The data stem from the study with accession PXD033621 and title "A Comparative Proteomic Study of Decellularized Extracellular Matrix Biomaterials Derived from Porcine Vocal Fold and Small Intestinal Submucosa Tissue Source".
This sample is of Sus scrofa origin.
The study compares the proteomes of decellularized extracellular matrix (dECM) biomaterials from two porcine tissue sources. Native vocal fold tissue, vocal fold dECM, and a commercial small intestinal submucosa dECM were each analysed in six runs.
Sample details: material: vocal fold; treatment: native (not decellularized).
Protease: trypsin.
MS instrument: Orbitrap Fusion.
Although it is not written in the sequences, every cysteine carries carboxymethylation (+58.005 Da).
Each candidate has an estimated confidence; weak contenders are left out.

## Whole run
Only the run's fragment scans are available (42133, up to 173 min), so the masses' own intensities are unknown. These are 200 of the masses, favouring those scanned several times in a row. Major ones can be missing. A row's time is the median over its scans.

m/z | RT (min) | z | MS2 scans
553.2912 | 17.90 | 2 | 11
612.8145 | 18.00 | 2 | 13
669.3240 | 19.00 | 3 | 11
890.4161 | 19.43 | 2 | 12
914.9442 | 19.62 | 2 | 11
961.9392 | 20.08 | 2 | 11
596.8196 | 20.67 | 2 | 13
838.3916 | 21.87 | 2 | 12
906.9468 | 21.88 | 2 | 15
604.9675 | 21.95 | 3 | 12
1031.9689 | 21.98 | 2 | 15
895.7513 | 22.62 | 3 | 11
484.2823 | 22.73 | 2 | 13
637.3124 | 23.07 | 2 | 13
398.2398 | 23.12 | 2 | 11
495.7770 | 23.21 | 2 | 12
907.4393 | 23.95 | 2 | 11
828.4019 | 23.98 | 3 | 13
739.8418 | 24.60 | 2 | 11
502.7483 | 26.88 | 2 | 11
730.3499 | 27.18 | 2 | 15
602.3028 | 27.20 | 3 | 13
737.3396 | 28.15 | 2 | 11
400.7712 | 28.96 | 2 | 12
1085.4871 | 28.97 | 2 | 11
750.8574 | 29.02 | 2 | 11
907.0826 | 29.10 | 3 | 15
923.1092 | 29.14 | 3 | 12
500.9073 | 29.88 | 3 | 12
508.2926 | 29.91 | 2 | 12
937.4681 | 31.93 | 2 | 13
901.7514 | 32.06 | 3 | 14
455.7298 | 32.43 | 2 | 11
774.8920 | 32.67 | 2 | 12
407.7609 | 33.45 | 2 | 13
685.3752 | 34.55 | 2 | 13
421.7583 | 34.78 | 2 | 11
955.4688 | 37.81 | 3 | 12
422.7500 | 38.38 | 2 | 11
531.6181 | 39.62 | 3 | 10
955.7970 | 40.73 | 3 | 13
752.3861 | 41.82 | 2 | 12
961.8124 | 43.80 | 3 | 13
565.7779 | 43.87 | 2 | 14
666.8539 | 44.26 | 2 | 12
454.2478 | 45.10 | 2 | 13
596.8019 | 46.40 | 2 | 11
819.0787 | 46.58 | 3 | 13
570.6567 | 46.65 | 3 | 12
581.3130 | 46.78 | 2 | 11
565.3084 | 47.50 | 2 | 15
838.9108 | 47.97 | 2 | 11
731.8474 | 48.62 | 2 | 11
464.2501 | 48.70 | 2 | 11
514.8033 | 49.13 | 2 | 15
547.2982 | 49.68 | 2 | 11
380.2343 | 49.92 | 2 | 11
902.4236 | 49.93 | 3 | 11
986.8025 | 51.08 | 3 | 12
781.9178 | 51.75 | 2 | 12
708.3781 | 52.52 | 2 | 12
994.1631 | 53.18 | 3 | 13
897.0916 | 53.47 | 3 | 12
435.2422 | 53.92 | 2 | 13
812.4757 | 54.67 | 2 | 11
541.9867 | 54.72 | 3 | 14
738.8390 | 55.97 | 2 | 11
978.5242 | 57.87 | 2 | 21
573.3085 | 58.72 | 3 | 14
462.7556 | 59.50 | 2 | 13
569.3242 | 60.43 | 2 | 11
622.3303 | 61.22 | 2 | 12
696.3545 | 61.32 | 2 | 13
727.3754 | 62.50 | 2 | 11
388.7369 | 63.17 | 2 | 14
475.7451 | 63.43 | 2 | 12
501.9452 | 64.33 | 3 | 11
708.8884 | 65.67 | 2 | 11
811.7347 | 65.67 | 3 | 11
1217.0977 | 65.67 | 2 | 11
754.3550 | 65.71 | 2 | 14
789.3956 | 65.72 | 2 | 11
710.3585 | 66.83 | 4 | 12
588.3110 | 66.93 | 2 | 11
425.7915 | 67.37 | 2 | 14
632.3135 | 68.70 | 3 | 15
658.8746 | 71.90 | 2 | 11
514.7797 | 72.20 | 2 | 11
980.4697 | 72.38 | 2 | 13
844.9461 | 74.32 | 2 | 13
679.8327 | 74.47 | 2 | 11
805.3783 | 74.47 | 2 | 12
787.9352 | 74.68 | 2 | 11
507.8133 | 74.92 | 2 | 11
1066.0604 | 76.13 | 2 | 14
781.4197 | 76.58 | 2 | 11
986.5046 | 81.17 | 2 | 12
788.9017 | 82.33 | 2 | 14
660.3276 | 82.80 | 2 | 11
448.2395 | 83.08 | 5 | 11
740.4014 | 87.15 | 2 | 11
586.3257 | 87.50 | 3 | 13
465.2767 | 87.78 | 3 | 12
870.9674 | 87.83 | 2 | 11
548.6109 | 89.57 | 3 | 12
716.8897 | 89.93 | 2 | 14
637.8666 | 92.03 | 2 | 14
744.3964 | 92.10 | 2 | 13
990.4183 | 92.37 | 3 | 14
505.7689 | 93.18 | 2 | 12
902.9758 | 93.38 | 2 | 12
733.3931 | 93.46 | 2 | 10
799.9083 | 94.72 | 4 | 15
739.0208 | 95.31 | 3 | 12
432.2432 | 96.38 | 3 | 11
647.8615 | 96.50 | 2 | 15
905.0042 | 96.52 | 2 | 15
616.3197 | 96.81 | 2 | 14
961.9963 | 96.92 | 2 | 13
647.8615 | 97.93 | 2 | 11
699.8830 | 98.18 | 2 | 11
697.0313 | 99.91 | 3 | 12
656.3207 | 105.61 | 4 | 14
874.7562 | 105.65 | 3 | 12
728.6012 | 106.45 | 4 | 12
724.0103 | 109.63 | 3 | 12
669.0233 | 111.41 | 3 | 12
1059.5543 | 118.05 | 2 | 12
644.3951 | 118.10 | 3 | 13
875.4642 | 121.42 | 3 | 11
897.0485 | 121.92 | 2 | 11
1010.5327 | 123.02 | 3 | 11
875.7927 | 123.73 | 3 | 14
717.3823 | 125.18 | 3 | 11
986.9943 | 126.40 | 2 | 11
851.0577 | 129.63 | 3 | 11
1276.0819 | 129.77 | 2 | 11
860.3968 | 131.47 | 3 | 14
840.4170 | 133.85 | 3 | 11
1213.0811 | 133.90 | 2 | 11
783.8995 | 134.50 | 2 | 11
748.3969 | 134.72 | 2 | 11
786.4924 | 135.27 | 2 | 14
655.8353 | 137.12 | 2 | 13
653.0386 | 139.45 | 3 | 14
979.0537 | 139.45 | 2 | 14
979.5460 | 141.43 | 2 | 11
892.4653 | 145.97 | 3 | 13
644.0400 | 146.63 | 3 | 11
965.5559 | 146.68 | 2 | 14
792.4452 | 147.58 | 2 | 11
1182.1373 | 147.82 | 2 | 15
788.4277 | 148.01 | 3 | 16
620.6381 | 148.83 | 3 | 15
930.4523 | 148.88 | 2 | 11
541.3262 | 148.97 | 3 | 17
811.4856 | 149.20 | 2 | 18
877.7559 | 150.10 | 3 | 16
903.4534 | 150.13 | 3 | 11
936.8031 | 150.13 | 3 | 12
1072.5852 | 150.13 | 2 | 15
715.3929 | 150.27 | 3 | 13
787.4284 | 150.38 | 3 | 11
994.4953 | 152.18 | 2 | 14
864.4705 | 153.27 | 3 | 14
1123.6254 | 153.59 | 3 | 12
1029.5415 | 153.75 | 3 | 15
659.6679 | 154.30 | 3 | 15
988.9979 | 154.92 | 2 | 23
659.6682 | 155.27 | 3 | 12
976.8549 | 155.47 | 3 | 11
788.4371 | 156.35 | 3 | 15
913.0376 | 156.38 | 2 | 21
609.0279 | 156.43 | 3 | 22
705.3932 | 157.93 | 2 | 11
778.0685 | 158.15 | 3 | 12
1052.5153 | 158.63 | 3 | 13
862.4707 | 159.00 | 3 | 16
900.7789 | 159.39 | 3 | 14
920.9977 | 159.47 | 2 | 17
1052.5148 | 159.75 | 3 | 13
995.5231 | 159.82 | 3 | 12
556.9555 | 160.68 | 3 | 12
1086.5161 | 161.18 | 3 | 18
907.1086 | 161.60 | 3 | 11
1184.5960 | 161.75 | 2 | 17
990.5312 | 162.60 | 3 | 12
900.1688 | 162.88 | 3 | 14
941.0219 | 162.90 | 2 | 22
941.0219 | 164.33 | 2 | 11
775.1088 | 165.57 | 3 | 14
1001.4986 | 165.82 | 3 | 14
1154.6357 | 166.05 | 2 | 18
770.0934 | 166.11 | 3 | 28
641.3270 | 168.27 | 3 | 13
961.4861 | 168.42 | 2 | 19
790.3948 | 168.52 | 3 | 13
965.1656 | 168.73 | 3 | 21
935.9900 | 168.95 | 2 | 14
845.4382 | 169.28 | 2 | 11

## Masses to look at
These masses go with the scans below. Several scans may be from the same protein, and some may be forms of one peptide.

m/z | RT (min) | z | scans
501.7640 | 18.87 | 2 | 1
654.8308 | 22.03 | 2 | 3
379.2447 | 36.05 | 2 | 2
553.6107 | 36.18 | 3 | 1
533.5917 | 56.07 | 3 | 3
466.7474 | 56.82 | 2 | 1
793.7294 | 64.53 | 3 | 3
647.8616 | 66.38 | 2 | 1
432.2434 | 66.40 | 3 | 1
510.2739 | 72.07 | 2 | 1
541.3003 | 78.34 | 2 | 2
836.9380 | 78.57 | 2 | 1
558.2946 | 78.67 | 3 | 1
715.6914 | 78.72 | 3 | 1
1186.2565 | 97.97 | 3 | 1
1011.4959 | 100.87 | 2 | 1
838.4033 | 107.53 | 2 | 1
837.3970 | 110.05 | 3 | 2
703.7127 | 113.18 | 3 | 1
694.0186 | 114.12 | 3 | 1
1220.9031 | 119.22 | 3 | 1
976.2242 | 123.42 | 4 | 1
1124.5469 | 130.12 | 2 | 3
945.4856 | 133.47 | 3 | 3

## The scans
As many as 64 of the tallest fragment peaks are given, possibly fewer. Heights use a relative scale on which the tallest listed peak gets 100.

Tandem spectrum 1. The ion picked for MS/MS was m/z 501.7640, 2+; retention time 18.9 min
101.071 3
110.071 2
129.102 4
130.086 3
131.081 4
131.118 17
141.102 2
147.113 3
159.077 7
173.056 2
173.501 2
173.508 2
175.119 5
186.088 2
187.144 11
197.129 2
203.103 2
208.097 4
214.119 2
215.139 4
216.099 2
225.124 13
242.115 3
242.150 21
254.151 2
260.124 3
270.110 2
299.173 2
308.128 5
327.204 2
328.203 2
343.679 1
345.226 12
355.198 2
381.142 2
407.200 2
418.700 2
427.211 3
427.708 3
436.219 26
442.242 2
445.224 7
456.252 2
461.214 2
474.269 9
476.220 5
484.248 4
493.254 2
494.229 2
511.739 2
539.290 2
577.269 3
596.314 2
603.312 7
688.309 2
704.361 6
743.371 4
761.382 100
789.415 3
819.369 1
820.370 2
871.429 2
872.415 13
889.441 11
Fragment matches:
175.12 y1
345.23 y3
474.27 y4
603.31 y5
704.36 y6
761.38 y7
889.44 y8
445.22 y8 2+
242.15 b2
299.17 b3
343.68 y6-H2O 2+
743.37 y7-H2O
871.43 y8-H2O
872.42 y8-NH3
436.22 y8-H2O 2+
225.12 b2-NH3
493.25 precursor-NH3 2+
131.08 internal-GT-CO
159.08 internal-GT
186.09 internal-QG
101.07 immonium Q
Leading candidate: IQGTEEGIR
Conf.: 0.99
Not ruled out: none in contention

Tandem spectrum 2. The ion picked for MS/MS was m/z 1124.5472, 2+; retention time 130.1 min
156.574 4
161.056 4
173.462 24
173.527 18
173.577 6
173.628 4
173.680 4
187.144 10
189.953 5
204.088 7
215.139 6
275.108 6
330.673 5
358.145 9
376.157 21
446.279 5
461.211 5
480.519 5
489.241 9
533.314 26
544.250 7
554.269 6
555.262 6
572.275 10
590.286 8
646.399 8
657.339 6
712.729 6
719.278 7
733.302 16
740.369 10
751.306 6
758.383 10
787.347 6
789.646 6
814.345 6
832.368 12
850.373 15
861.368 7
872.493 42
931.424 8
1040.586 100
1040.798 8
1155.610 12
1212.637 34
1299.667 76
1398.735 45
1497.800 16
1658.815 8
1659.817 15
Fragment matches:
446.28 y3
533.31 y4
646.40 y5
872.49 y7
1040.59 y9
1155.61 y10
1212.64 y11
1299.67 y12
1398.74 y13
1497.80 y14
1658.82 y15
215.14 b2
376.16 b3
489.24 b4
590.29 b5
751.31 b6
850.37 b7
358.15 b3-H2O
572.28 b5-H2O
733.30 b6-H2O
832.37 b7-H2O
931.42 b8-H2O
187.14 a2
275.11 internal-LC
461.21 internal-TCVV
1659.82 y15 M+1
Leading candidate: TLCLTCVVSGDPAPEISWLK
Conf.: 0.99
Not ruled out: none in contention

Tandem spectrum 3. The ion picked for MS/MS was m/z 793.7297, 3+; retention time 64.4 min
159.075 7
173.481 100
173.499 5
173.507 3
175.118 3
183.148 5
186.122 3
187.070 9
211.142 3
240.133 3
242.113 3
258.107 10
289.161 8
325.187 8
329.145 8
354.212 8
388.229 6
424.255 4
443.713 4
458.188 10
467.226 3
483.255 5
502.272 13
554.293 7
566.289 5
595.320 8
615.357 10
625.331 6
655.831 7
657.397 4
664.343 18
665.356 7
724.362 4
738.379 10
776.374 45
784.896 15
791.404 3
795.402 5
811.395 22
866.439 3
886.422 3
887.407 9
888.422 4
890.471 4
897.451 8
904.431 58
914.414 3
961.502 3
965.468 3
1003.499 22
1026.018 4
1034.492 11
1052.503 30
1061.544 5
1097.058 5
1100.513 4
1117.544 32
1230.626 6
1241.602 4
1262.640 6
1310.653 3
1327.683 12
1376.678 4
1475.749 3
Fragment matches:
175.12 y1
289.16 y2
388.23 y3
502.27 y4
615.36 y5
776.37 y6
904.43 y7
1003.50 y8
1117.54 y9
1230.63 y10
1327.68 y11
664.34 y11 2+
784.90 y14 2+
897.45 y17 2+
961.50 y18 2+
1026.02 y19 2+
1061.54 y20 2+
1097.06 y21 2+
187.07 b2
258.11 b3
329.15 b4
458.19 b5
811.40 b9
965.47 b11
1052.50 b12
1262.64 b14
1376.68 b15
1475.75 b16
738.38 b16 2+
887.41 y7-NH3
1100.51 y9-NH3
1310.65 y11-NH3
655.83 y11-NH3 2+
1034.49 b12-H2O
159.08 a2
183.15 internal-PL-CO
211.14 internal-PL
242.11 internal-PGS
325.19 internal-PLN
354.21 internal-KPGA
424.26 internal-PLNV
467.23 internal-PGAPGS
566.29 internal-PGSPLN
Leading candidate: DAAAEKPGAPGSPLNVQCLNVNR
Conf.: 0.99
Not ruled out: none in contention

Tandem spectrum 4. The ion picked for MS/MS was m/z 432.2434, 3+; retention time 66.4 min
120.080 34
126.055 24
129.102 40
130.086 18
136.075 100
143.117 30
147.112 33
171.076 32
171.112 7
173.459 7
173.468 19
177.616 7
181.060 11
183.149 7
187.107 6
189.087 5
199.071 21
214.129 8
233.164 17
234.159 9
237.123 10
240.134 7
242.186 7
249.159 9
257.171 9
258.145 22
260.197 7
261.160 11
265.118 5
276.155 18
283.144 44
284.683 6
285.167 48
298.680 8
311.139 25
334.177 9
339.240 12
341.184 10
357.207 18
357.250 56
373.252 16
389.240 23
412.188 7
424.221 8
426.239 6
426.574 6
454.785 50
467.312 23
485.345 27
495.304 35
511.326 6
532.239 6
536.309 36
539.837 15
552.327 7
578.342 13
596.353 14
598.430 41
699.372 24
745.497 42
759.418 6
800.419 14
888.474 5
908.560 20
Fragment matches:
147.11 y1
276.16 y2
389.24 y3
536.31 y4
699.37 y5
800.42 y6
214.13 b2
285.17 b3
495.30 b5
596.35 b6
298.68 b6 2+
759.42 b7
129.10 y1-H2O
130.09 y1-NH3
258.15 y2-H2O
341.18 y5-H2O 2+
578.34 b6-H2O
888.47 b8-H2O
257.17 a3
467.31 a5
426.24 precursor-H2O 3+
412.19 internal-TYF
424.22 internal-YFL
120.08 immonium F
136.08 immonium Y
426.57 precursor-H2O 3+ M+1
Leading candidate: GRAPLTYFLEK
Conf.: 0.99
Not ruled out: none in contention
Further peaks fit a co-eluting peptide: ESGLYFIKPLK, 3+, precursor 432.25. Ions: y2 260.20, y3 357.25, y4 485.35, y5 598.43, y6 745.50, y7 908.56

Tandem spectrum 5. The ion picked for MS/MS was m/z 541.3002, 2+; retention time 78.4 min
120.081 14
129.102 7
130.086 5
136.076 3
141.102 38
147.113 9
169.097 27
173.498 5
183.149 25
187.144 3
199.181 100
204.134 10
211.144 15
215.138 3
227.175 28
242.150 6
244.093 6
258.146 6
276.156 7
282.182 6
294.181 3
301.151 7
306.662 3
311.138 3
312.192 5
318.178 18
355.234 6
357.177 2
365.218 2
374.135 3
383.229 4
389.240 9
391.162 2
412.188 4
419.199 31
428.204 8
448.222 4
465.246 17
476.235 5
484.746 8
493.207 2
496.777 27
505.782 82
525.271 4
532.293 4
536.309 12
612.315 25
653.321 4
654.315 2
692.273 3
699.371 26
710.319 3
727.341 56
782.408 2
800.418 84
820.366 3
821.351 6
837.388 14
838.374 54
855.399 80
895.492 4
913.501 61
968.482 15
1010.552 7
Compared with scan 4, this peptide measures about 213.12 Da lighter. Recurring here: that scan's y1, y2, y3, y4, y5 and y6. Shifted by that mass: scan 4's b5 to 282.18 (b3 here), b6 to 383.23 (b4 here).
Fragment matches:
147.11 y1
276.16 y2
389.24 y3
536.31 y4
699.37 y5
800.42 y6
913.50 y7
1010.55 y8
505.78 y8 2+
169.10 b2
282.18 b3
383.23 b4
129.10 y1-H2O
130.09 y1-NH3
258.15 y2-H2O
782.41 y6-H2O
895.49 y7-H2O
496.78 y8-H2O 2+
365.22 b4-H2O
141.10 a2
532.29 precursor-H2O 2+
183.15 internal-PL-CO
187.14 internal-LT-CO
211.14 internal-PL
215.14 internal-LT
294.18 internal-PLT-H2O
311.14 internal-YF
312.19 internal-PLT
412.19 internal-TYF
525.27 internal-LTYF
120.08 immonium F
136.08 immonium Y
Leading candidate: APLTYFLEK
Conf.: 0.99
Not ruled out: none in contention
Further peaks fit a co-eluting peptide: LLQDFFNGK, 2+, precursor 541.29. Ions: y2 204.13, b2 227.18, y3 318.18, b3 355.23, y4 465.25, y5 612.32, y6 727.34, y7 855.40, y8 968.48

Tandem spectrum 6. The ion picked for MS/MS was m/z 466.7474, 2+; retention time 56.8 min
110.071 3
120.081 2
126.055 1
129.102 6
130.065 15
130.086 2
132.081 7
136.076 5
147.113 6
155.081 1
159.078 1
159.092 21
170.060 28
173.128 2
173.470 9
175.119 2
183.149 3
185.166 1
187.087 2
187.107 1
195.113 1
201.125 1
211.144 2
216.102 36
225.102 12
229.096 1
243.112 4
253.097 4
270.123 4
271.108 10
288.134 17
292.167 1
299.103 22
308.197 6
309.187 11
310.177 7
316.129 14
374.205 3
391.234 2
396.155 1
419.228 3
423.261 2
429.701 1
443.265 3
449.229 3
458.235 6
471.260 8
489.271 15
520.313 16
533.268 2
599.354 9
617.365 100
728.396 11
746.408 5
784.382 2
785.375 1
Fragment matches:
147.11 y1
310.18 y2
423.26 y3
520.31 y4
617.37 y5
309.19 y5 2+
746.41 y6
316.13 b2
129.10 y1-H2O
130.09 y1-NH3
292.17 y2-H2O
728.40 y6-H2O
288.13 a2
458.24 precursor-NH3 2+
183.15 internal-PL-CO
195.11 internal-PP
211.14 internal-PL
308.20 internal-PPL
374.21 internal-PLY
471.26 internal-PPLY
136.08 immonium Y
159.09 immonium W
Leading candidate: WEPPLYK
Conf.: 0.99
Not ruled out: none in contention

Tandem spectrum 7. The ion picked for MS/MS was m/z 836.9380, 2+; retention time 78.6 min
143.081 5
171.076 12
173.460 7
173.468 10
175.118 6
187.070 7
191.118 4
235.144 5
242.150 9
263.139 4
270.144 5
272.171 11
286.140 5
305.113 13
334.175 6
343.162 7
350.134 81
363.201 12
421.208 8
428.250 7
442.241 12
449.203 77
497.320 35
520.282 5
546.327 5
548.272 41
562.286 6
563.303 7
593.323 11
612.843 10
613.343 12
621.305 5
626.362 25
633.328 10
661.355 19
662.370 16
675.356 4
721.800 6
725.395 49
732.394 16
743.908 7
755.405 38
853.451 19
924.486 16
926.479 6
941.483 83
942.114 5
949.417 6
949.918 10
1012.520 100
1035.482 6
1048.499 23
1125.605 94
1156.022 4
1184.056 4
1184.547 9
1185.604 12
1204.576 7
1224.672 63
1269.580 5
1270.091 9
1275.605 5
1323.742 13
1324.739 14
Fragment matches:
175.12 y1
272.17 y2
497.32 y4
626.36 y5
755.41 y6
941.48 y7
1012.52 y8
1125.61 y9
563.30 y9 2+
1224.67 y10
612.84 y10 2+
1323.74 y11
662.37 y11 2+
743.91 y12 2+
187.07 b2
350.13 b3
449.20 b4
548.27 b5
661.36 b6
732.39 b7
421.21 a4
235.14 internal-YV-CO
263.14 internal-YV
334.18 internal-AYV
613.34 y10 2+ M+1
1324.74 y11 M+1
Leading candidate: DAYVVLAWEEPKPR
Conf.: 0.99
Not ruled out: none in contention

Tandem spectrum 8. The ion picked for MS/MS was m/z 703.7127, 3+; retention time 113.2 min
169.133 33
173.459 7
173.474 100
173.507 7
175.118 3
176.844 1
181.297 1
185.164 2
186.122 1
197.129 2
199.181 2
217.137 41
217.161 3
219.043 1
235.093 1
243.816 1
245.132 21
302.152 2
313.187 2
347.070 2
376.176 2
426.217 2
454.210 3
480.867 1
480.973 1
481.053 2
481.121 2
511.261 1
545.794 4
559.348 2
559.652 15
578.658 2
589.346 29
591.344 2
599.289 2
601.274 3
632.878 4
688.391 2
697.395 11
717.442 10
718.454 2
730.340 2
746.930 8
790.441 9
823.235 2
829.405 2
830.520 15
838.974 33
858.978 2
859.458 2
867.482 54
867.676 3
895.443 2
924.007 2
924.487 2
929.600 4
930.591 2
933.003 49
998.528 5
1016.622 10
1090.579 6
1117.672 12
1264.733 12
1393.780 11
Fragment matches:
175.12 y1
589.35 y5
717.44 y6
830.52 y7
929.60 y8
1016.62 y9
1117.67 y10
559.35 y10 2+
1264.73 y11
632.88 y11 2+
1393.78 y12
697.40 y12 2+
746.93 y13 2+
790.44 y14 2+
838.97 y15 2+
867.48 y16 2+
578.66 y16 3+
933.00 y17 2+
998.53 y18 2+
245.13 b2
376.18 b3
688.39 y12-H2O 2+
858.98 y16-NH3 2+
924.01 y17-H2O 2+
924.49 y17-NH3 2+
217.14 a2
169.13 internal-PV-CO
197.13 internal-PV
Leading candidate: LMMGPSVEFTSVLKPVFAR
Conf.: 0.99
Not ruled out: none in contention

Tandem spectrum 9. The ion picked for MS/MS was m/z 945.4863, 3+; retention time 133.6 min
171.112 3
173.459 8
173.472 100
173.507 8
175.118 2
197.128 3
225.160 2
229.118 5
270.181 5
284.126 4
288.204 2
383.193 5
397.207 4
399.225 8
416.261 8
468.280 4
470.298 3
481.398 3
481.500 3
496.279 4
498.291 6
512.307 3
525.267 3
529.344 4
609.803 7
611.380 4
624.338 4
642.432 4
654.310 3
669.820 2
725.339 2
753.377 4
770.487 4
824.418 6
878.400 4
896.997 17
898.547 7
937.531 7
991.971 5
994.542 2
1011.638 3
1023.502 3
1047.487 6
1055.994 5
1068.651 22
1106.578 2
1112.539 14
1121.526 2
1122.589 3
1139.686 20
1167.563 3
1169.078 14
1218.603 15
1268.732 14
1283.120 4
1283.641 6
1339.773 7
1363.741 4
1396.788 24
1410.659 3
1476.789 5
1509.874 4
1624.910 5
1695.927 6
Fragment matches:
1023.50 y9
1167.56 y11
1410.66 y13
878.40 y16 2+
991.97 y18 2+
1055.99 y19 2+
1112.54 y20 2+
1169.08 y21 2+
1218.60 y22 2+
1283.12 y23 2+
171.11 b2
270.18 b3
399.23 b4
498.29 b5
611.38 b6
1047.49 y19-NH3 2+
470.30 a5
Leading candidate: GLVEVIIQNLTEDDKGSYTAQLQDGK
Conf.: 0.90
Not ruled out: none in contention

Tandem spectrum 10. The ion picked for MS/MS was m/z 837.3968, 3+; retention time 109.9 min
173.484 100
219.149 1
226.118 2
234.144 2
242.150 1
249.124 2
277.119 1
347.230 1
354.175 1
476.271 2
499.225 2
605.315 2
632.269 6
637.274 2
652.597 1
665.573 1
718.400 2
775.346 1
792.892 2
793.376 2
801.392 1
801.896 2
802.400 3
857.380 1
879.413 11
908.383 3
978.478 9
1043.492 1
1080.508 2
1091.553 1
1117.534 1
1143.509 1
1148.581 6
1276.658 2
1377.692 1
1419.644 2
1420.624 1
Fragment matches:
234.14 y2
347.23 y3
476.27 y4
605.32 y5
718.40 y6
879.41 y7
978.48 y8
1091.55 y9
1148.58 y10
1276.66 y12
1377.69 y13
801.90 y15 2+
1117.53 y21 2+
277.12 b2
908.38 b8
1419.64 b14
792.89 y15-H2O 2+
775.35 b7-H2O
249.12 a2
226.12 internal-PAG
242.15 internal-AGL
354.18 internal-PAGQ
632.27 internal-PAGQYD
802.40 y15 2+ M+1
Leading candidate: EFPAGQYDPQTGAGLVCIEELSK
Conf.: 0.99
Not ruled out: none in contention

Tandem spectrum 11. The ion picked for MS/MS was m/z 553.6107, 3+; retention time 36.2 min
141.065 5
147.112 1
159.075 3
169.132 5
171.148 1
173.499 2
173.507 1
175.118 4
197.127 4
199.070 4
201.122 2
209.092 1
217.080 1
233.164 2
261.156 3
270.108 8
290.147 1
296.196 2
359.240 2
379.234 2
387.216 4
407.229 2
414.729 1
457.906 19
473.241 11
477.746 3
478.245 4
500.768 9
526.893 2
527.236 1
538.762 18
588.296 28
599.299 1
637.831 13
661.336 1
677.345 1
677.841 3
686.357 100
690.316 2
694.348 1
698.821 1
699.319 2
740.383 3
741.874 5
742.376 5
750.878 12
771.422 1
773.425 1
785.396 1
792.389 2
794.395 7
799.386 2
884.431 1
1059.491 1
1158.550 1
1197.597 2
Fragment matches:
175.12 y1
359.24 y3
773.43 y6
387.22 y6 2+
473.24 y8 2+
538.76 y9 2+
588.30 y10 2+
637.83 y11 2+
686.36 y12 2+
457.91 y12 3+
750.88 y13 2+
794.40 y14 2+
159.08 b2
1059.49 y9-NH3
1158.55 y10-NH3
677.35 y12-H2O 2+
677.84 y12-NH3 2+
741.87 y13-H2O 2+
785.40 y14-H2O 2+
141.07 b2-H2O
270.11 b3-H2O
169.13 internal-PV-CO
197.13 internal-PV
199.07 internal-SE-H2O
217.08 internal-SE
296.20 internal-PVV
742.38 y13-H2O 2+ M+1
Leading candidate: ASEPVVMGDREEALR
Conf.: 0.99
Not ruled out: none in contention

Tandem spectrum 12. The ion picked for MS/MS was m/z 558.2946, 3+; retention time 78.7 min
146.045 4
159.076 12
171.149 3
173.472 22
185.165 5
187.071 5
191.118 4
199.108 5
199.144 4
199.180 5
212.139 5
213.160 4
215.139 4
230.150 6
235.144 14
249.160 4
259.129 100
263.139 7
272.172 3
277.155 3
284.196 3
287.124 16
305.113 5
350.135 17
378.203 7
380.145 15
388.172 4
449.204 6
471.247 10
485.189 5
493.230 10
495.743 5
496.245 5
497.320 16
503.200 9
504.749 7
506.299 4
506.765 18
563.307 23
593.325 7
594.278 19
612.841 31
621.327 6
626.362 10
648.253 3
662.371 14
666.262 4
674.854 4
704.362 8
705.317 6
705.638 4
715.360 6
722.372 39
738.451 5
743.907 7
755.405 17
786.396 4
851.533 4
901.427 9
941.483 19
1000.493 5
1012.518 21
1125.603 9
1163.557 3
Same neutral mass as scan 7, in a different charge state and at about the same time. The peaks in common include that scan's y6, y7, y8, y9, y9 2+, y10 2+, y11 2+ and y12 2+.
Fragment matches:
272.17 y2
497.32 y4
249.16 y4 2+
626.36 y5
755.41 y6
378.20 y6 2+
941.48 y7
471.25 y7 2+
1012.52 y8
506.77 y8 2+
1125.60 y9
563.31 y9 2+
612.84 y10 2+
662.37 y11 2+
743.91 y12 2+
187.07 b2
350.14 b3
449.20 b4
159.08 a2
284.20 internal-VLA
Leading candidate: DAYVVLAWEEPKPR
Conf.: 0.99
Not ruled out: none in contention

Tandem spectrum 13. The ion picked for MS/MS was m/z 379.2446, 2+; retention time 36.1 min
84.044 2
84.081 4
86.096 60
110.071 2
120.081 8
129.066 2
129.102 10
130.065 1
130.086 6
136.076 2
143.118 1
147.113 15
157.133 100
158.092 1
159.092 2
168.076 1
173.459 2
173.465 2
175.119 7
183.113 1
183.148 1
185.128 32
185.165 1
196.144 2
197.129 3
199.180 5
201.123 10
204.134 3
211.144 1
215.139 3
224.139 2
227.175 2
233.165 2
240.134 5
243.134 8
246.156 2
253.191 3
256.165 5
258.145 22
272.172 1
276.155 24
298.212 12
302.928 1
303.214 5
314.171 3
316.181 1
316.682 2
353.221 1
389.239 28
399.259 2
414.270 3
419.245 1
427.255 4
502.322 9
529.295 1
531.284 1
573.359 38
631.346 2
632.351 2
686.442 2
Fragment matches:
147.11 y1
276.16 y2
389.24 y3
502.32 y4
573.36 y5
686.44 y6
185.13 b2
256.17 b3
129.10 y1-H2O
130.09 y1-NH3
258.15 y2-H2O
157.13 a2
199.18 internal-II-CO
215.14 internal-IE-CO
227.18 internal-II
243.13 internal-IE
298.21 internal-LAI
427.26 internal-AIIE
84.04 immonium E-H2O
84.08 immonium K-NH3
86.10 immonium L/I
Leading candidate: ALAIIEK
Conf.: 0.90
Not ruled out: ALALLEK (confidence 0.05)
The I/L forms fit the peaks equally well.

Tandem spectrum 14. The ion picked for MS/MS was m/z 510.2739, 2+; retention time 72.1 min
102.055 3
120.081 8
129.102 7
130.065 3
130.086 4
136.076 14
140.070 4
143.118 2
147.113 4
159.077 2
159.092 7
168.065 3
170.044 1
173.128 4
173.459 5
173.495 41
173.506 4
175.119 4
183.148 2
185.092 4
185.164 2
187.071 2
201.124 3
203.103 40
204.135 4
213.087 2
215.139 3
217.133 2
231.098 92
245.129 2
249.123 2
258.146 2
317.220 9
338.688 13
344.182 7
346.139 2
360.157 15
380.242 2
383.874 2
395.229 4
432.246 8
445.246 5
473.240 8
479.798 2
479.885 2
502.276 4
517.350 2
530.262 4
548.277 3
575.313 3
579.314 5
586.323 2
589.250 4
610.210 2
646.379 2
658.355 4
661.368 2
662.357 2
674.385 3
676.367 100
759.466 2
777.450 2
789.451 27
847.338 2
Fragment matches:
147.11 y1
204.14 y2
317.22 y3
432.25 y4
579.31 y5
676.37 y6
338.69 y6 2+
789.45 y7
395.23 y7 2+
231.10 b2
344.18 b3
129.10 y1-H2O
130.09 y1-NH3
658.36 y6-H2O
213.09 b2-H2O
203.10 a2
217.13 internal-PF-CO
245.13 internal-PF
360.16 internal-PFD
473.24 internal-IPFD
530.26 internal-PFDLG
102.06 immonium E
120.08 immonium F
Leading candidate: TEIPFDLGK
Conf.: 0.99
Not ruled out: none in contention

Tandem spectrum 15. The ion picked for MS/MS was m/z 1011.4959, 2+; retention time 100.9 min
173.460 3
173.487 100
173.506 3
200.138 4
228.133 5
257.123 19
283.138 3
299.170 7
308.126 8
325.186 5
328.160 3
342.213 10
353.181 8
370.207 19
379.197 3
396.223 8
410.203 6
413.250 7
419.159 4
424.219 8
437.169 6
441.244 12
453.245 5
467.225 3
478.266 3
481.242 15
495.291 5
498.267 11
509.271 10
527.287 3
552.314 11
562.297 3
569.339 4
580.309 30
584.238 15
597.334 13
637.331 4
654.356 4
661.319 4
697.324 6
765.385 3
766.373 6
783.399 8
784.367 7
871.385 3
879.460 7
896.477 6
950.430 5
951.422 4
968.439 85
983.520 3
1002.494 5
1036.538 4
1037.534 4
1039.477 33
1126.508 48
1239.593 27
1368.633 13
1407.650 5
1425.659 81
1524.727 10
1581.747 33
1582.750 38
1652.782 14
Fragment matches:
308.13 y2
437.17 y3
584.24 y4
697.32 y5
871.39 y7
968.44 y8
1039.48 y9
1126.51 y10
1239.59 y11
1368.63 y12
1425.66 y13
1524.73 y14
1581.75 y15
1652.78 y16
257.12 b3
370.21 b4
441.24 b5
498.27 b6
597.33 b7
654.36 b8
783.40 b9
896.48 b10
983.52 b11
419.16 y3-H2O
950.43 y8-H2O
951.42 y8-NH3
1407.65 y13-H2O
353.18 b4-NH3
424.22 b5-NH3
481.24 b6-NH3
580.31 b7-NH3
637.33 b8-NH3
765.39 b9-H2O
766.37 b9-NH3
879.46 b10-NH3
1036.54 b12-H2O
1037.53 b12-NH3
342.21 a4
413.25 a5
569.34 a7
1002.49 precursor-H2O 2+
200.14 internal-NL-CO
228.13 internal-NL
299.17 internal-ANL
661.32 internal-PSSLFE
1582.75 y15 M+1
Leading candidate: AANLAGVGELSAPSSLFECK
Conf.: 0.99
Not ruled out: none in contention

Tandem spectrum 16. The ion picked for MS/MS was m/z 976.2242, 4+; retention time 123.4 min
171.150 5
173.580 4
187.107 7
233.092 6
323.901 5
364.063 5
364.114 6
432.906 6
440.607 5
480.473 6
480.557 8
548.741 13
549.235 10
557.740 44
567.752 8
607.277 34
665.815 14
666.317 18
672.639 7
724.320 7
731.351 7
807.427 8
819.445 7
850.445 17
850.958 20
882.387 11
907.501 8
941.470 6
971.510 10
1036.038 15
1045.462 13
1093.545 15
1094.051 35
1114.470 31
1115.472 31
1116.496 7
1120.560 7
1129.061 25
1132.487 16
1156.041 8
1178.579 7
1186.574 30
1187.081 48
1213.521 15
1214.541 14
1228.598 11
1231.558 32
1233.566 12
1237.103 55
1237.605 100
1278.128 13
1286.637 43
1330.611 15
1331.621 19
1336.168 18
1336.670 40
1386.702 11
Fragment matches:
850.45 y15 2+
971.51 y17 2+
1036.04 y18 2+
1093.55 y19 2+
1129.06 y20 2+
1186.57 y21 2+
1237.10 y22 2+
1286.64 y23 2+
1336.17 y24 2+
724.32 b7
882.39 b9
1045.46 b10
1132.49 b11
1231.56 b12
1330.61 b13
1120.56 y20-NH3 2+
1228.60 y22-NH3 2+
1278.13 y23-NH3 2+
1114.47 b11-H2O
1213.52 b12-H2O
1094.05 y19 2+ M+1
1115.47 b11-H2O M+1
1187.08 y21 2+ M+1
1237.61 y22 2+ M+1
1331.62 b13 M+1
1336.67 y24 2+ M+1
Leading candidate: DPGPEDLGTYSVVVTDADEEISASHTLTQEELDKLK
Conf.: 0.90
Not ruled out: none in contention

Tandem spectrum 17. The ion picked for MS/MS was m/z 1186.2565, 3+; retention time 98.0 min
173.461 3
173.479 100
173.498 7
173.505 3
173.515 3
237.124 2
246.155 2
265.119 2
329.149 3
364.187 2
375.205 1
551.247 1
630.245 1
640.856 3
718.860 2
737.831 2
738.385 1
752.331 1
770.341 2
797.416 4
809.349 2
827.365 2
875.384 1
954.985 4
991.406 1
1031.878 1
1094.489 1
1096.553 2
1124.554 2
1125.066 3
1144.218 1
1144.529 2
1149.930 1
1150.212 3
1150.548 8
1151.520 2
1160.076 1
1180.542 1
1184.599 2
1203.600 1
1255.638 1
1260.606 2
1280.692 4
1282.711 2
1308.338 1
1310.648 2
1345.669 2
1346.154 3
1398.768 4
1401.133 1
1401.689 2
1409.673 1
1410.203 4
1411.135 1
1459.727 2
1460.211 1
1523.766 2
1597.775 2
Fragment matches:
246.16 y2
1280.69 y11
640.86 y11 2+
797.42 y14 2+
954.99 y17 2+
1124.55 y21 2+
1160.08 y22 2+
1203.60 y23 2+
1260.61 y24 2+
1345.67 y26 2+
1409.67 y27 2+
265.12 b2
364.19 b3
738.39 b6
237.12 a2
Leading candidate: TYVFQVQAVNSAGPGQPSMPTDPVLLEDRPDAR at M+1
Conf.: 0.80
Not ruled out: TYVFQVQAVN[Deamidated]SAGPGQPSMPTDPVLLEDRPDAR (confidence 0.05)
The 1 Da shift has two readings: isotope or deamidation.

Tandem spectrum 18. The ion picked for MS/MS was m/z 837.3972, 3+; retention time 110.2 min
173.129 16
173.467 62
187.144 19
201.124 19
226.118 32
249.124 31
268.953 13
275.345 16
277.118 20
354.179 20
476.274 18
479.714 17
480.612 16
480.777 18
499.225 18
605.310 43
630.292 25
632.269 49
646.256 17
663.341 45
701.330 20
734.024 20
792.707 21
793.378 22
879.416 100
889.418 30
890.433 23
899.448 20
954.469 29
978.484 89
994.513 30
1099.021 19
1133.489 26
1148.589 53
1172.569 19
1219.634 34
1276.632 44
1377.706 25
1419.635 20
Same precursor as scan 10 and at about the same time. Shared peaks include scan 10's b14, y4, y5, y7, y8, y10, y12 and y13.
Fragment matches:
476.27 y4
605.31 y5
879.42 y7
978.48 y8
1148.59 y10
1219.63 y11
1276.63 y12
1377.71 y13
277.12 b2
630.29 b6
1133.49 b10
1419.64 b14
793.38 y15-NH3 2+
249.12 a2
173.13 internal-LS-CO
201.12 internal-LS
226.12 internal-PQ
354.18 internal-PAGQ
632.27 internal-PAGQYD
Leading candidate: EFPAGQYDPQTGAGLVCIEELSK
Conf.: 0.99
Not ruled out: none in contention

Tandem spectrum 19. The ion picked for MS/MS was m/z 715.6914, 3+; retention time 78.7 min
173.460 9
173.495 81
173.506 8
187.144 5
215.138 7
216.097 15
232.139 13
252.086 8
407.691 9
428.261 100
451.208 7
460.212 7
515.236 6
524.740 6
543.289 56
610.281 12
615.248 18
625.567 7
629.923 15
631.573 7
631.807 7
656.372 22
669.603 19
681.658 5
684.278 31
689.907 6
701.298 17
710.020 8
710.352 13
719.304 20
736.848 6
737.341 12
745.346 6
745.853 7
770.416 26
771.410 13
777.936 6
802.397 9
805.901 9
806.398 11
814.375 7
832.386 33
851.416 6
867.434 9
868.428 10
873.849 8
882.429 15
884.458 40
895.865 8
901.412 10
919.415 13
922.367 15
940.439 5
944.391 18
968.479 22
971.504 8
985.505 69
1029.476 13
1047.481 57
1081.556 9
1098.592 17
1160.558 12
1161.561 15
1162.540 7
Fragment matches:
232.14 y2
428.26 y4
543.29 y5
656.37 y6
770.42 y7
884.46 y8
985.51 y9
1098.59 y10
719.30 b7
832.39 b8
919.42 b9
460.21 b9 2+
1047.48 b10
1160.56 b11
745.35 b14 2+
867.43 y8-NH3
968.48 y9-NH3
1081.56 y10-NH3
701.30 b7-H2O
814.38 b8-H2O
407.69 b8-H2O 2+
901.41 b9-H2O
451.21 b9-H2O 2+
1029.48 b10-H2O
515.24 b10-H2O 2+
710.02 precursor-NH3 3+
187.14 internal-TL-CO
215.14 internal-TL
216.10 internal-SQ
710.35 precursor-NH3 3+ M+1
745.85 b14 2+ M+1
1161.56 b11 M+1
Leading candidate: KACADATLSQITNNIDPVGR
Conf.: 0.99
Not ruled out: none in contention

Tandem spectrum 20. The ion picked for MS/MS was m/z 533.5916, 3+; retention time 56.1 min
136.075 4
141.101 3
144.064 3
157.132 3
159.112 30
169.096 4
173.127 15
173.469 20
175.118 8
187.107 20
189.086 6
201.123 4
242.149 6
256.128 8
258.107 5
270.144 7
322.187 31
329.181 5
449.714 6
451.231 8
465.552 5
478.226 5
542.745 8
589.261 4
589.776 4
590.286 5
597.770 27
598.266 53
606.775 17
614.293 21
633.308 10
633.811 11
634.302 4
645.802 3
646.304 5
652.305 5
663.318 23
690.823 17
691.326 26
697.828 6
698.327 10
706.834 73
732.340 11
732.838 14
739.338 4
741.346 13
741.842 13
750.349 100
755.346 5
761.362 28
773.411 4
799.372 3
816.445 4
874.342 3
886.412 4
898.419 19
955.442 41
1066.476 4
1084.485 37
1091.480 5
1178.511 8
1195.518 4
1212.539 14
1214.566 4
Fragment matches:
175.12 y1
322.19 y2
451.23 y3
614.29 y4
761.36 y5
898.42 y6
449.71 y6 2+
955.44 y7
478.23 y7 2+
1084.49 y8
542.75 y8 2+
1212.54 y9
606.78 y9 2+
663.32 y10 2+
706.83 y11 2+
750.35 y12 2+
187.11 b2
1066.48 y8-H2O
1195.52 y9-NH3
597.77 y9-H2O 2+
598.27 y9-NH3 2+
697.83 y11-H2O 2+
698.33 y11-NH3 2+
741.35 y12-H2O 2+
741.84 y12-NH3 2+
169.10 b2-H2O
256.13 b3-H2O
159.11 a2
173.13 internal-SL-CO
201.12 internal-SL
242.15 internal-LQ
258.11 internal-QE
329.18 internal-SLQ
136.08 immonium Y
Leading candidate: VSSLQEGHFYEFR
Conf.: 0.99
Not ruled out: none in contention

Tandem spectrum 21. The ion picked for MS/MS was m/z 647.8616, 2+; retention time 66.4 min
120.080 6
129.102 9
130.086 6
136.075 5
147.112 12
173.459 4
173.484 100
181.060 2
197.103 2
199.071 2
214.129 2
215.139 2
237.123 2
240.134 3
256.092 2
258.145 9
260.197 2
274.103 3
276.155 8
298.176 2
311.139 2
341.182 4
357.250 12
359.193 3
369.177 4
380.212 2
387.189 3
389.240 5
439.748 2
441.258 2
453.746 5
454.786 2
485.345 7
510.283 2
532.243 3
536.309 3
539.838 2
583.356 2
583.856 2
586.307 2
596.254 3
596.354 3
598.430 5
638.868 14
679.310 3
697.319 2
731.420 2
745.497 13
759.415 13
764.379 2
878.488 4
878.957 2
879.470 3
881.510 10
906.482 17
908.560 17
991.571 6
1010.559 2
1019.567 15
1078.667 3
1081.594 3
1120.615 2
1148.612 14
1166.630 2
The same neutral mass as scan 4, in a different charge state and at about the same time. Shared peaks include scan 4's b2, b6, b7, y1, y2, y3 and y4.
Fragment matches:
147.11 y1
276.16 y2
389.24 y3
536.31 y4
1010.56 y8
1081.59 y9
214.13 b2
596.35 b6
759.42 b7
380.21 b7 2+
906.48 b8
453.75 b8 2+
1019.57 b9
510.28 b9 2+
1148.61 b10
129.10 y1-H2O
130.09 y1-NH3
258.15 y2-H2O
341.18 y5-H2O 2+
197.10 b2-NH3
731.42 a7
878.49 a8
991.57 a9
1120.62 a10
120.08 immonium F
136.08 immonium Y
Leading candidate: GRAPLTYFLEK
Conf.: 0.99
Not ruled out: none in contention
Further peaks fit a co-eluting peptide: ESGLYFIKPLK, 2+, precursor 647.87. Ions: y2 260.20, b3 274.10, y3 357.25, b4 387.19, y4 485.35, y5 598.43, b6 697.32, y6 745.50, y7 908.56, y9 1078.67

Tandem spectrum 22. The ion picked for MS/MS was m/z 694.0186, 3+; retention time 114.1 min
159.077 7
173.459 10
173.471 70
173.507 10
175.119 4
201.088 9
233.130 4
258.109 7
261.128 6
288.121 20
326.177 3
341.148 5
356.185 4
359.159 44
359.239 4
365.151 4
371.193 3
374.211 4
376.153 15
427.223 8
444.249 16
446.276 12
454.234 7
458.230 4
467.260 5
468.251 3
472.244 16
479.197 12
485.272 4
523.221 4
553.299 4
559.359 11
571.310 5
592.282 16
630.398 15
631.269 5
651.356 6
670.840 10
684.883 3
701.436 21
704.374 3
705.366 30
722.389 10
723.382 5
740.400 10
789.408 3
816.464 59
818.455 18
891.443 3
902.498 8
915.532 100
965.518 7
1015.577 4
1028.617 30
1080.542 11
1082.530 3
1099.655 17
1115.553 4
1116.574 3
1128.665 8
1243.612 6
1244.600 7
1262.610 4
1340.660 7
Fragment matches:
365.15 y3
479.20 y4
592.28 y5
705.37 y6
818.46 y7
965.52 y8
1080.54 y9
1243.61 y10
1340.66 y11
670.84 y11 2+
485.27 b5
740.40 b8
1115.55 b11
1262.61 b12
789.41 y14-H2O 2+
467.26 b5-H2O
468.25 b5-NH3
651.36 b7-H2O
722.39 b8-H2O
723.38 b8-NH3
1244.60 b12-H2O
376.15 internal-PYD
523.22 internal-PYDF
Leading candidate: QALATPSAPYDFILLNCGK
Conf.: 0.99
Not ruled out: none in contention
Further peaks fit a co-eluting peptide: TGEAIVDAALSALR, 2+, precursor 693.88. Ions: b2 159.08, y1 175.12, b3 288.12, b4 359.16, y4 446.28, b5 472.24, y5 559.36, b6 571.31, y6 630.40, y7 701.44, y8 816.46, y9 915.53, y10 1028.62, y11 1099.66

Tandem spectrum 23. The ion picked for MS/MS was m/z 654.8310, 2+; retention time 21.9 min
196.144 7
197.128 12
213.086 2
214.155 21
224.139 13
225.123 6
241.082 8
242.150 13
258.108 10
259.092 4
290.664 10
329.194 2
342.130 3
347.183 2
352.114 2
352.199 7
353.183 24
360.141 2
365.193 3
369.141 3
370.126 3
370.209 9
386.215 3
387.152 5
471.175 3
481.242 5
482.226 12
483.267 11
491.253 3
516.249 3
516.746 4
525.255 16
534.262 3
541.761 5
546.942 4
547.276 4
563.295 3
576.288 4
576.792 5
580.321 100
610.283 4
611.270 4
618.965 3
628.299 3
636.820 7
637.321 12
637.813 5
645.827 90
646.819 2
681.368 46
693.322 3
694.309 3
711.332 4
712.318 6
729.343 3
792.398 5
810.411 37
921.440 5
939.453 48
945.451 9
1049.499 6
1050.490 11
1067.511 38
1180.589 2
Fragment matches:
329.19 y3
386.22 y4
483.27 y5
580.32 y6
290.66 y6 2+
681.37 y7
810.41 y8
939.45 y9
1067.51 y10
534.26 y10 2+
1180.59 y11
242.15 b2
370.21 b3
628.30 b5
729.34 b6
563.30 y6-NH3
792.40 y8-H2O
921.44 y9-H2O
1049.50 y10-H2O
1050.49 y10-NH3
525.26 y10-H2O 2+
224.14 b2-H2O
225.12 b2-NH3
352.20 b3-H2O
353.18 b3-NH3
481.24 b4-H2O
482.23 b4-NH3
610.28 b5-H2O
611.27 b5-NH3
711.33 b6-H2O
712.32 b6-NH3
214.16 a2
645.83 precursor-H2O 2+
241.08 internal-EE-H2O
258.11 internal-QE
259.09 internal-EE
342.13 internal-EET-H2O
360.14 internal-EET
369.14 internal-QEE-H2O
387.15 internal-QEE
Leading candidate: QLQEETPPGGPR
Conf.: 0.99
Not ruled out: none in contention

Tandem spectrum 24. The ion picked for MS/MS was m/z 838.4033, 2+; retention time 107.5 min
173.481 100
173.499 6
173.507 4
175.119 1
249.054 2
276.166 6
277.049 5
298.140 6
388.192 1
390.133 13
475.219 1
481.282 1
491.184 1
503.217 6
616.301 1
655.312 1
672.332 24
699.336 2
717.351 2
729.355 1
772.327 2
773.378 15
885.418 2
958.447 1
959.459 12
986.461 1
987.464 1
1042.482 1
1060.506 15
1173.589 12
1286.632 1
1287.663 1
Fragment matches:
175.12 y1
276.17 y2
672.33 y6
773.38 y7
959.46 y8
1060.51 y9
1173.59 y10
277.05 b2
390.13 b3
503.22 b4
616.30 b5
717.35 b6
699.34 b6-H2O
885.42 b7-H2O
986.46 b8-H2O
249.05 a2
475.22 a4
388.19 internal-CLI
Leading candidate: DCLILTWTPPSDTR
Conf.: 0.99
Not ruled out: none in contention

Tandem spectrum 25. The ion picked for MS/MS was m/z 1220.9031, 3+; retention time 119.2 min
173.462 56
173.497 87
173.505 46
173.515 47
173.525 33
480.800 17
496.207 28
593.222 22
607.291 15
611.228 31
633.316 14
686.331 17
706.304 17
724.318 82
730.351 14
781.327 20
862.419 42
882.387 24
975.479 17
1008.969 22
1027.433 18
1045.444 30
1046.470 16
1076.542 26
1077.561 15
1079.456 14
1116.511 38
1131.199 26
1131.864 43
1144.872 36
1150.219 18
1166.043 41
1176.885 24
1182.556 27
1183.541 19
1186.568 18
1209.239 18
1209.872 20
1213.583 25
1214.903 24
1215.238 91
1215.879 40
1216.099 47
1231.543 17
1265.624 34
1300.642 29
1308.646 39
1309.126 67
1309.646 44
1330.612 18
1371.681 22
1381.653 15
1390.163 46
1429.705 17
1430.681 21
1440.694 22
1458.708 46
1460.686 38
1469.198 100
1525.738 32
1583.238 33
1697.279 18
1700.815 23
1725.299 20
Against scan 16, this peptide measures about 241.18 Da lighter. Shared peaks include scan 16's b7, b9, b10, b12 and b13. Moved by the same mass, divided by the ion's charge: that scan's y22 2+ to 1116.51 (y20 2+ here), y23 2+ to 1166.04 (y21 2+ here).
Fragment matches:
633.32 y5
862.42 y7
1076.54 y9
1213.58 y10
1300.64 y11
1371.68 y12
686.33 y12 2+
1458.71 y13
1700.82 y15
1116.51 y20 2+
1166.04 y21 2+
1308.65 y24 2+
1390.16 y25 2+
1440.69 y26 2+
1469.20 y27 2+
1525.74 y28 2+
1583.24 y29 2+
1131.20 y31 3+
1182.56 y33 3+
496.21 b5
611.23 b6
724.32 b7
781.33 b8
882.39 b9
1045.44 b10
1231.54 b12
1330.61 b13
1429.71 b14
1381.65 y25-NH3 2+
1460.69 y27-NH3 2+
593.22 b6-H2O
706.30 b7-H2O
1027.43 b10-H2O
1214.90 precursor-H2O 3+
1215.24 precursor-NH3 3+
Leading candidate: DPGPEDLGTYSVVVTDADEEISASHTLTQEELDK
Conf.: 0.99
Not ruled out: none in contention

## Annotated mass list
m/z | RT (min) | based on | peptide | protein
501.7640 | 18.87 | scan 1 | IQGTEEGIR | MYOM3
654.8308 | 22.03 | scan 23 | QLQEETPPGGPR | NADH dehydrogenase [ubiquinone] 1 beta subcomplex subunit 9 (A0A8D1V2C8)
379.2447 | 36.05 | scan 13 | ALAIIEK | MYOM3
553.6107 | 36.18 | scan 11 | ASEPVVMGDREEALR | MYOM3
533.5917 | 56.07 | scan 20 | VSSLQEGHFYEFR | MYOM3
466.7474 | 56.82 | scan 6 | WEPPLYK | MYOM3
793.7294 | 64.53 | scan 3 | DAAAEKPGAPGSPLNVQCLNVNR | MYOM3
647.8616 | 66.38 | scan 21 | GRAPLTYFLEK | MYOM3
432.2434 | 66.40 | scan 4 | GRAPLTYFLEK | MYOM3
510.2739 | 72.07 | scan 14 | TEIPFDLGK | MYOM3
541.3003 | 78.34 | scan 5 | APLTYFLEK | MYOM3
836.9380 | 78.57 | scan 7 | DAYVVLAWEEPKPR | MYOM3
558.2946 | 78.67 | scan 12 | DAYVVLAWEEPKPR | MYOM3
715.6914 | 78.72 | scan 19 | KACADATLSQITNNIDPVGR | GNB1
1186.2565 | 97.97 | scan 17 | TYVFQVQAVNSAGPGQPSMPTDPVLLEDRPDAR at M+1 (uncertain) | MYOM3
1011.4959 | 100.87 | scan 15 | AANLAGVGELSAPSSLFECK | MYOM3
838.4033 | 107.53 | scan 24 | DCLILTWTPPSDTR | MYOM3
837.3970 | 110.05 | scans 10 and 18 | EFPAGQYDPQTGAGLVCIEELSK | MYOM3
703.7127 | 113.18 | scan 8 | LMMGPSVEFTSVLKPVFAR | MYOM3
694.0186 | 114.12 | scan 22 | QALATPSAPYDFILLNCGK | MYOM3
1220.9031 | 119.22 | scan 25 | DPGPEDLGTYSVVVTDADEEISASHTLTQEELDK | MYOM3
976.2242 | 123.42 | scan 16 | DPGPEDLGTYSVVVTDADEEISASHTLTQEELDKLK | MYOM3
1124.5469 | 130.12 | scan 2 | TLCLTCVVSGDPAPEISWLK | MYOM3
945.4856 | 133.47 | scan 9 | GLVEVIIQNLTEDDKGSYTAQLQDGK | MYOM3

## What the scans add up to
- Scans 1, 2, 3, 4, 5, 6, 7, 8, 9, 10, 11, 12, 13, 14, 15, 16, 17, 18, 20, 21, 22, 24 and 25: 20 peptides of Myomesin-3 (MYOM3, A0A4X1VWS4). These scans cover residues 265-283, 365-401, 462-476, 478-486, 515-539, 697-715, 763-775, 778-797, 824-830, 873-905, 962-997, 1063-1088, 1161-1183, 1231-1239, 1327-1333 and 1353-1372 of its 1464 residues.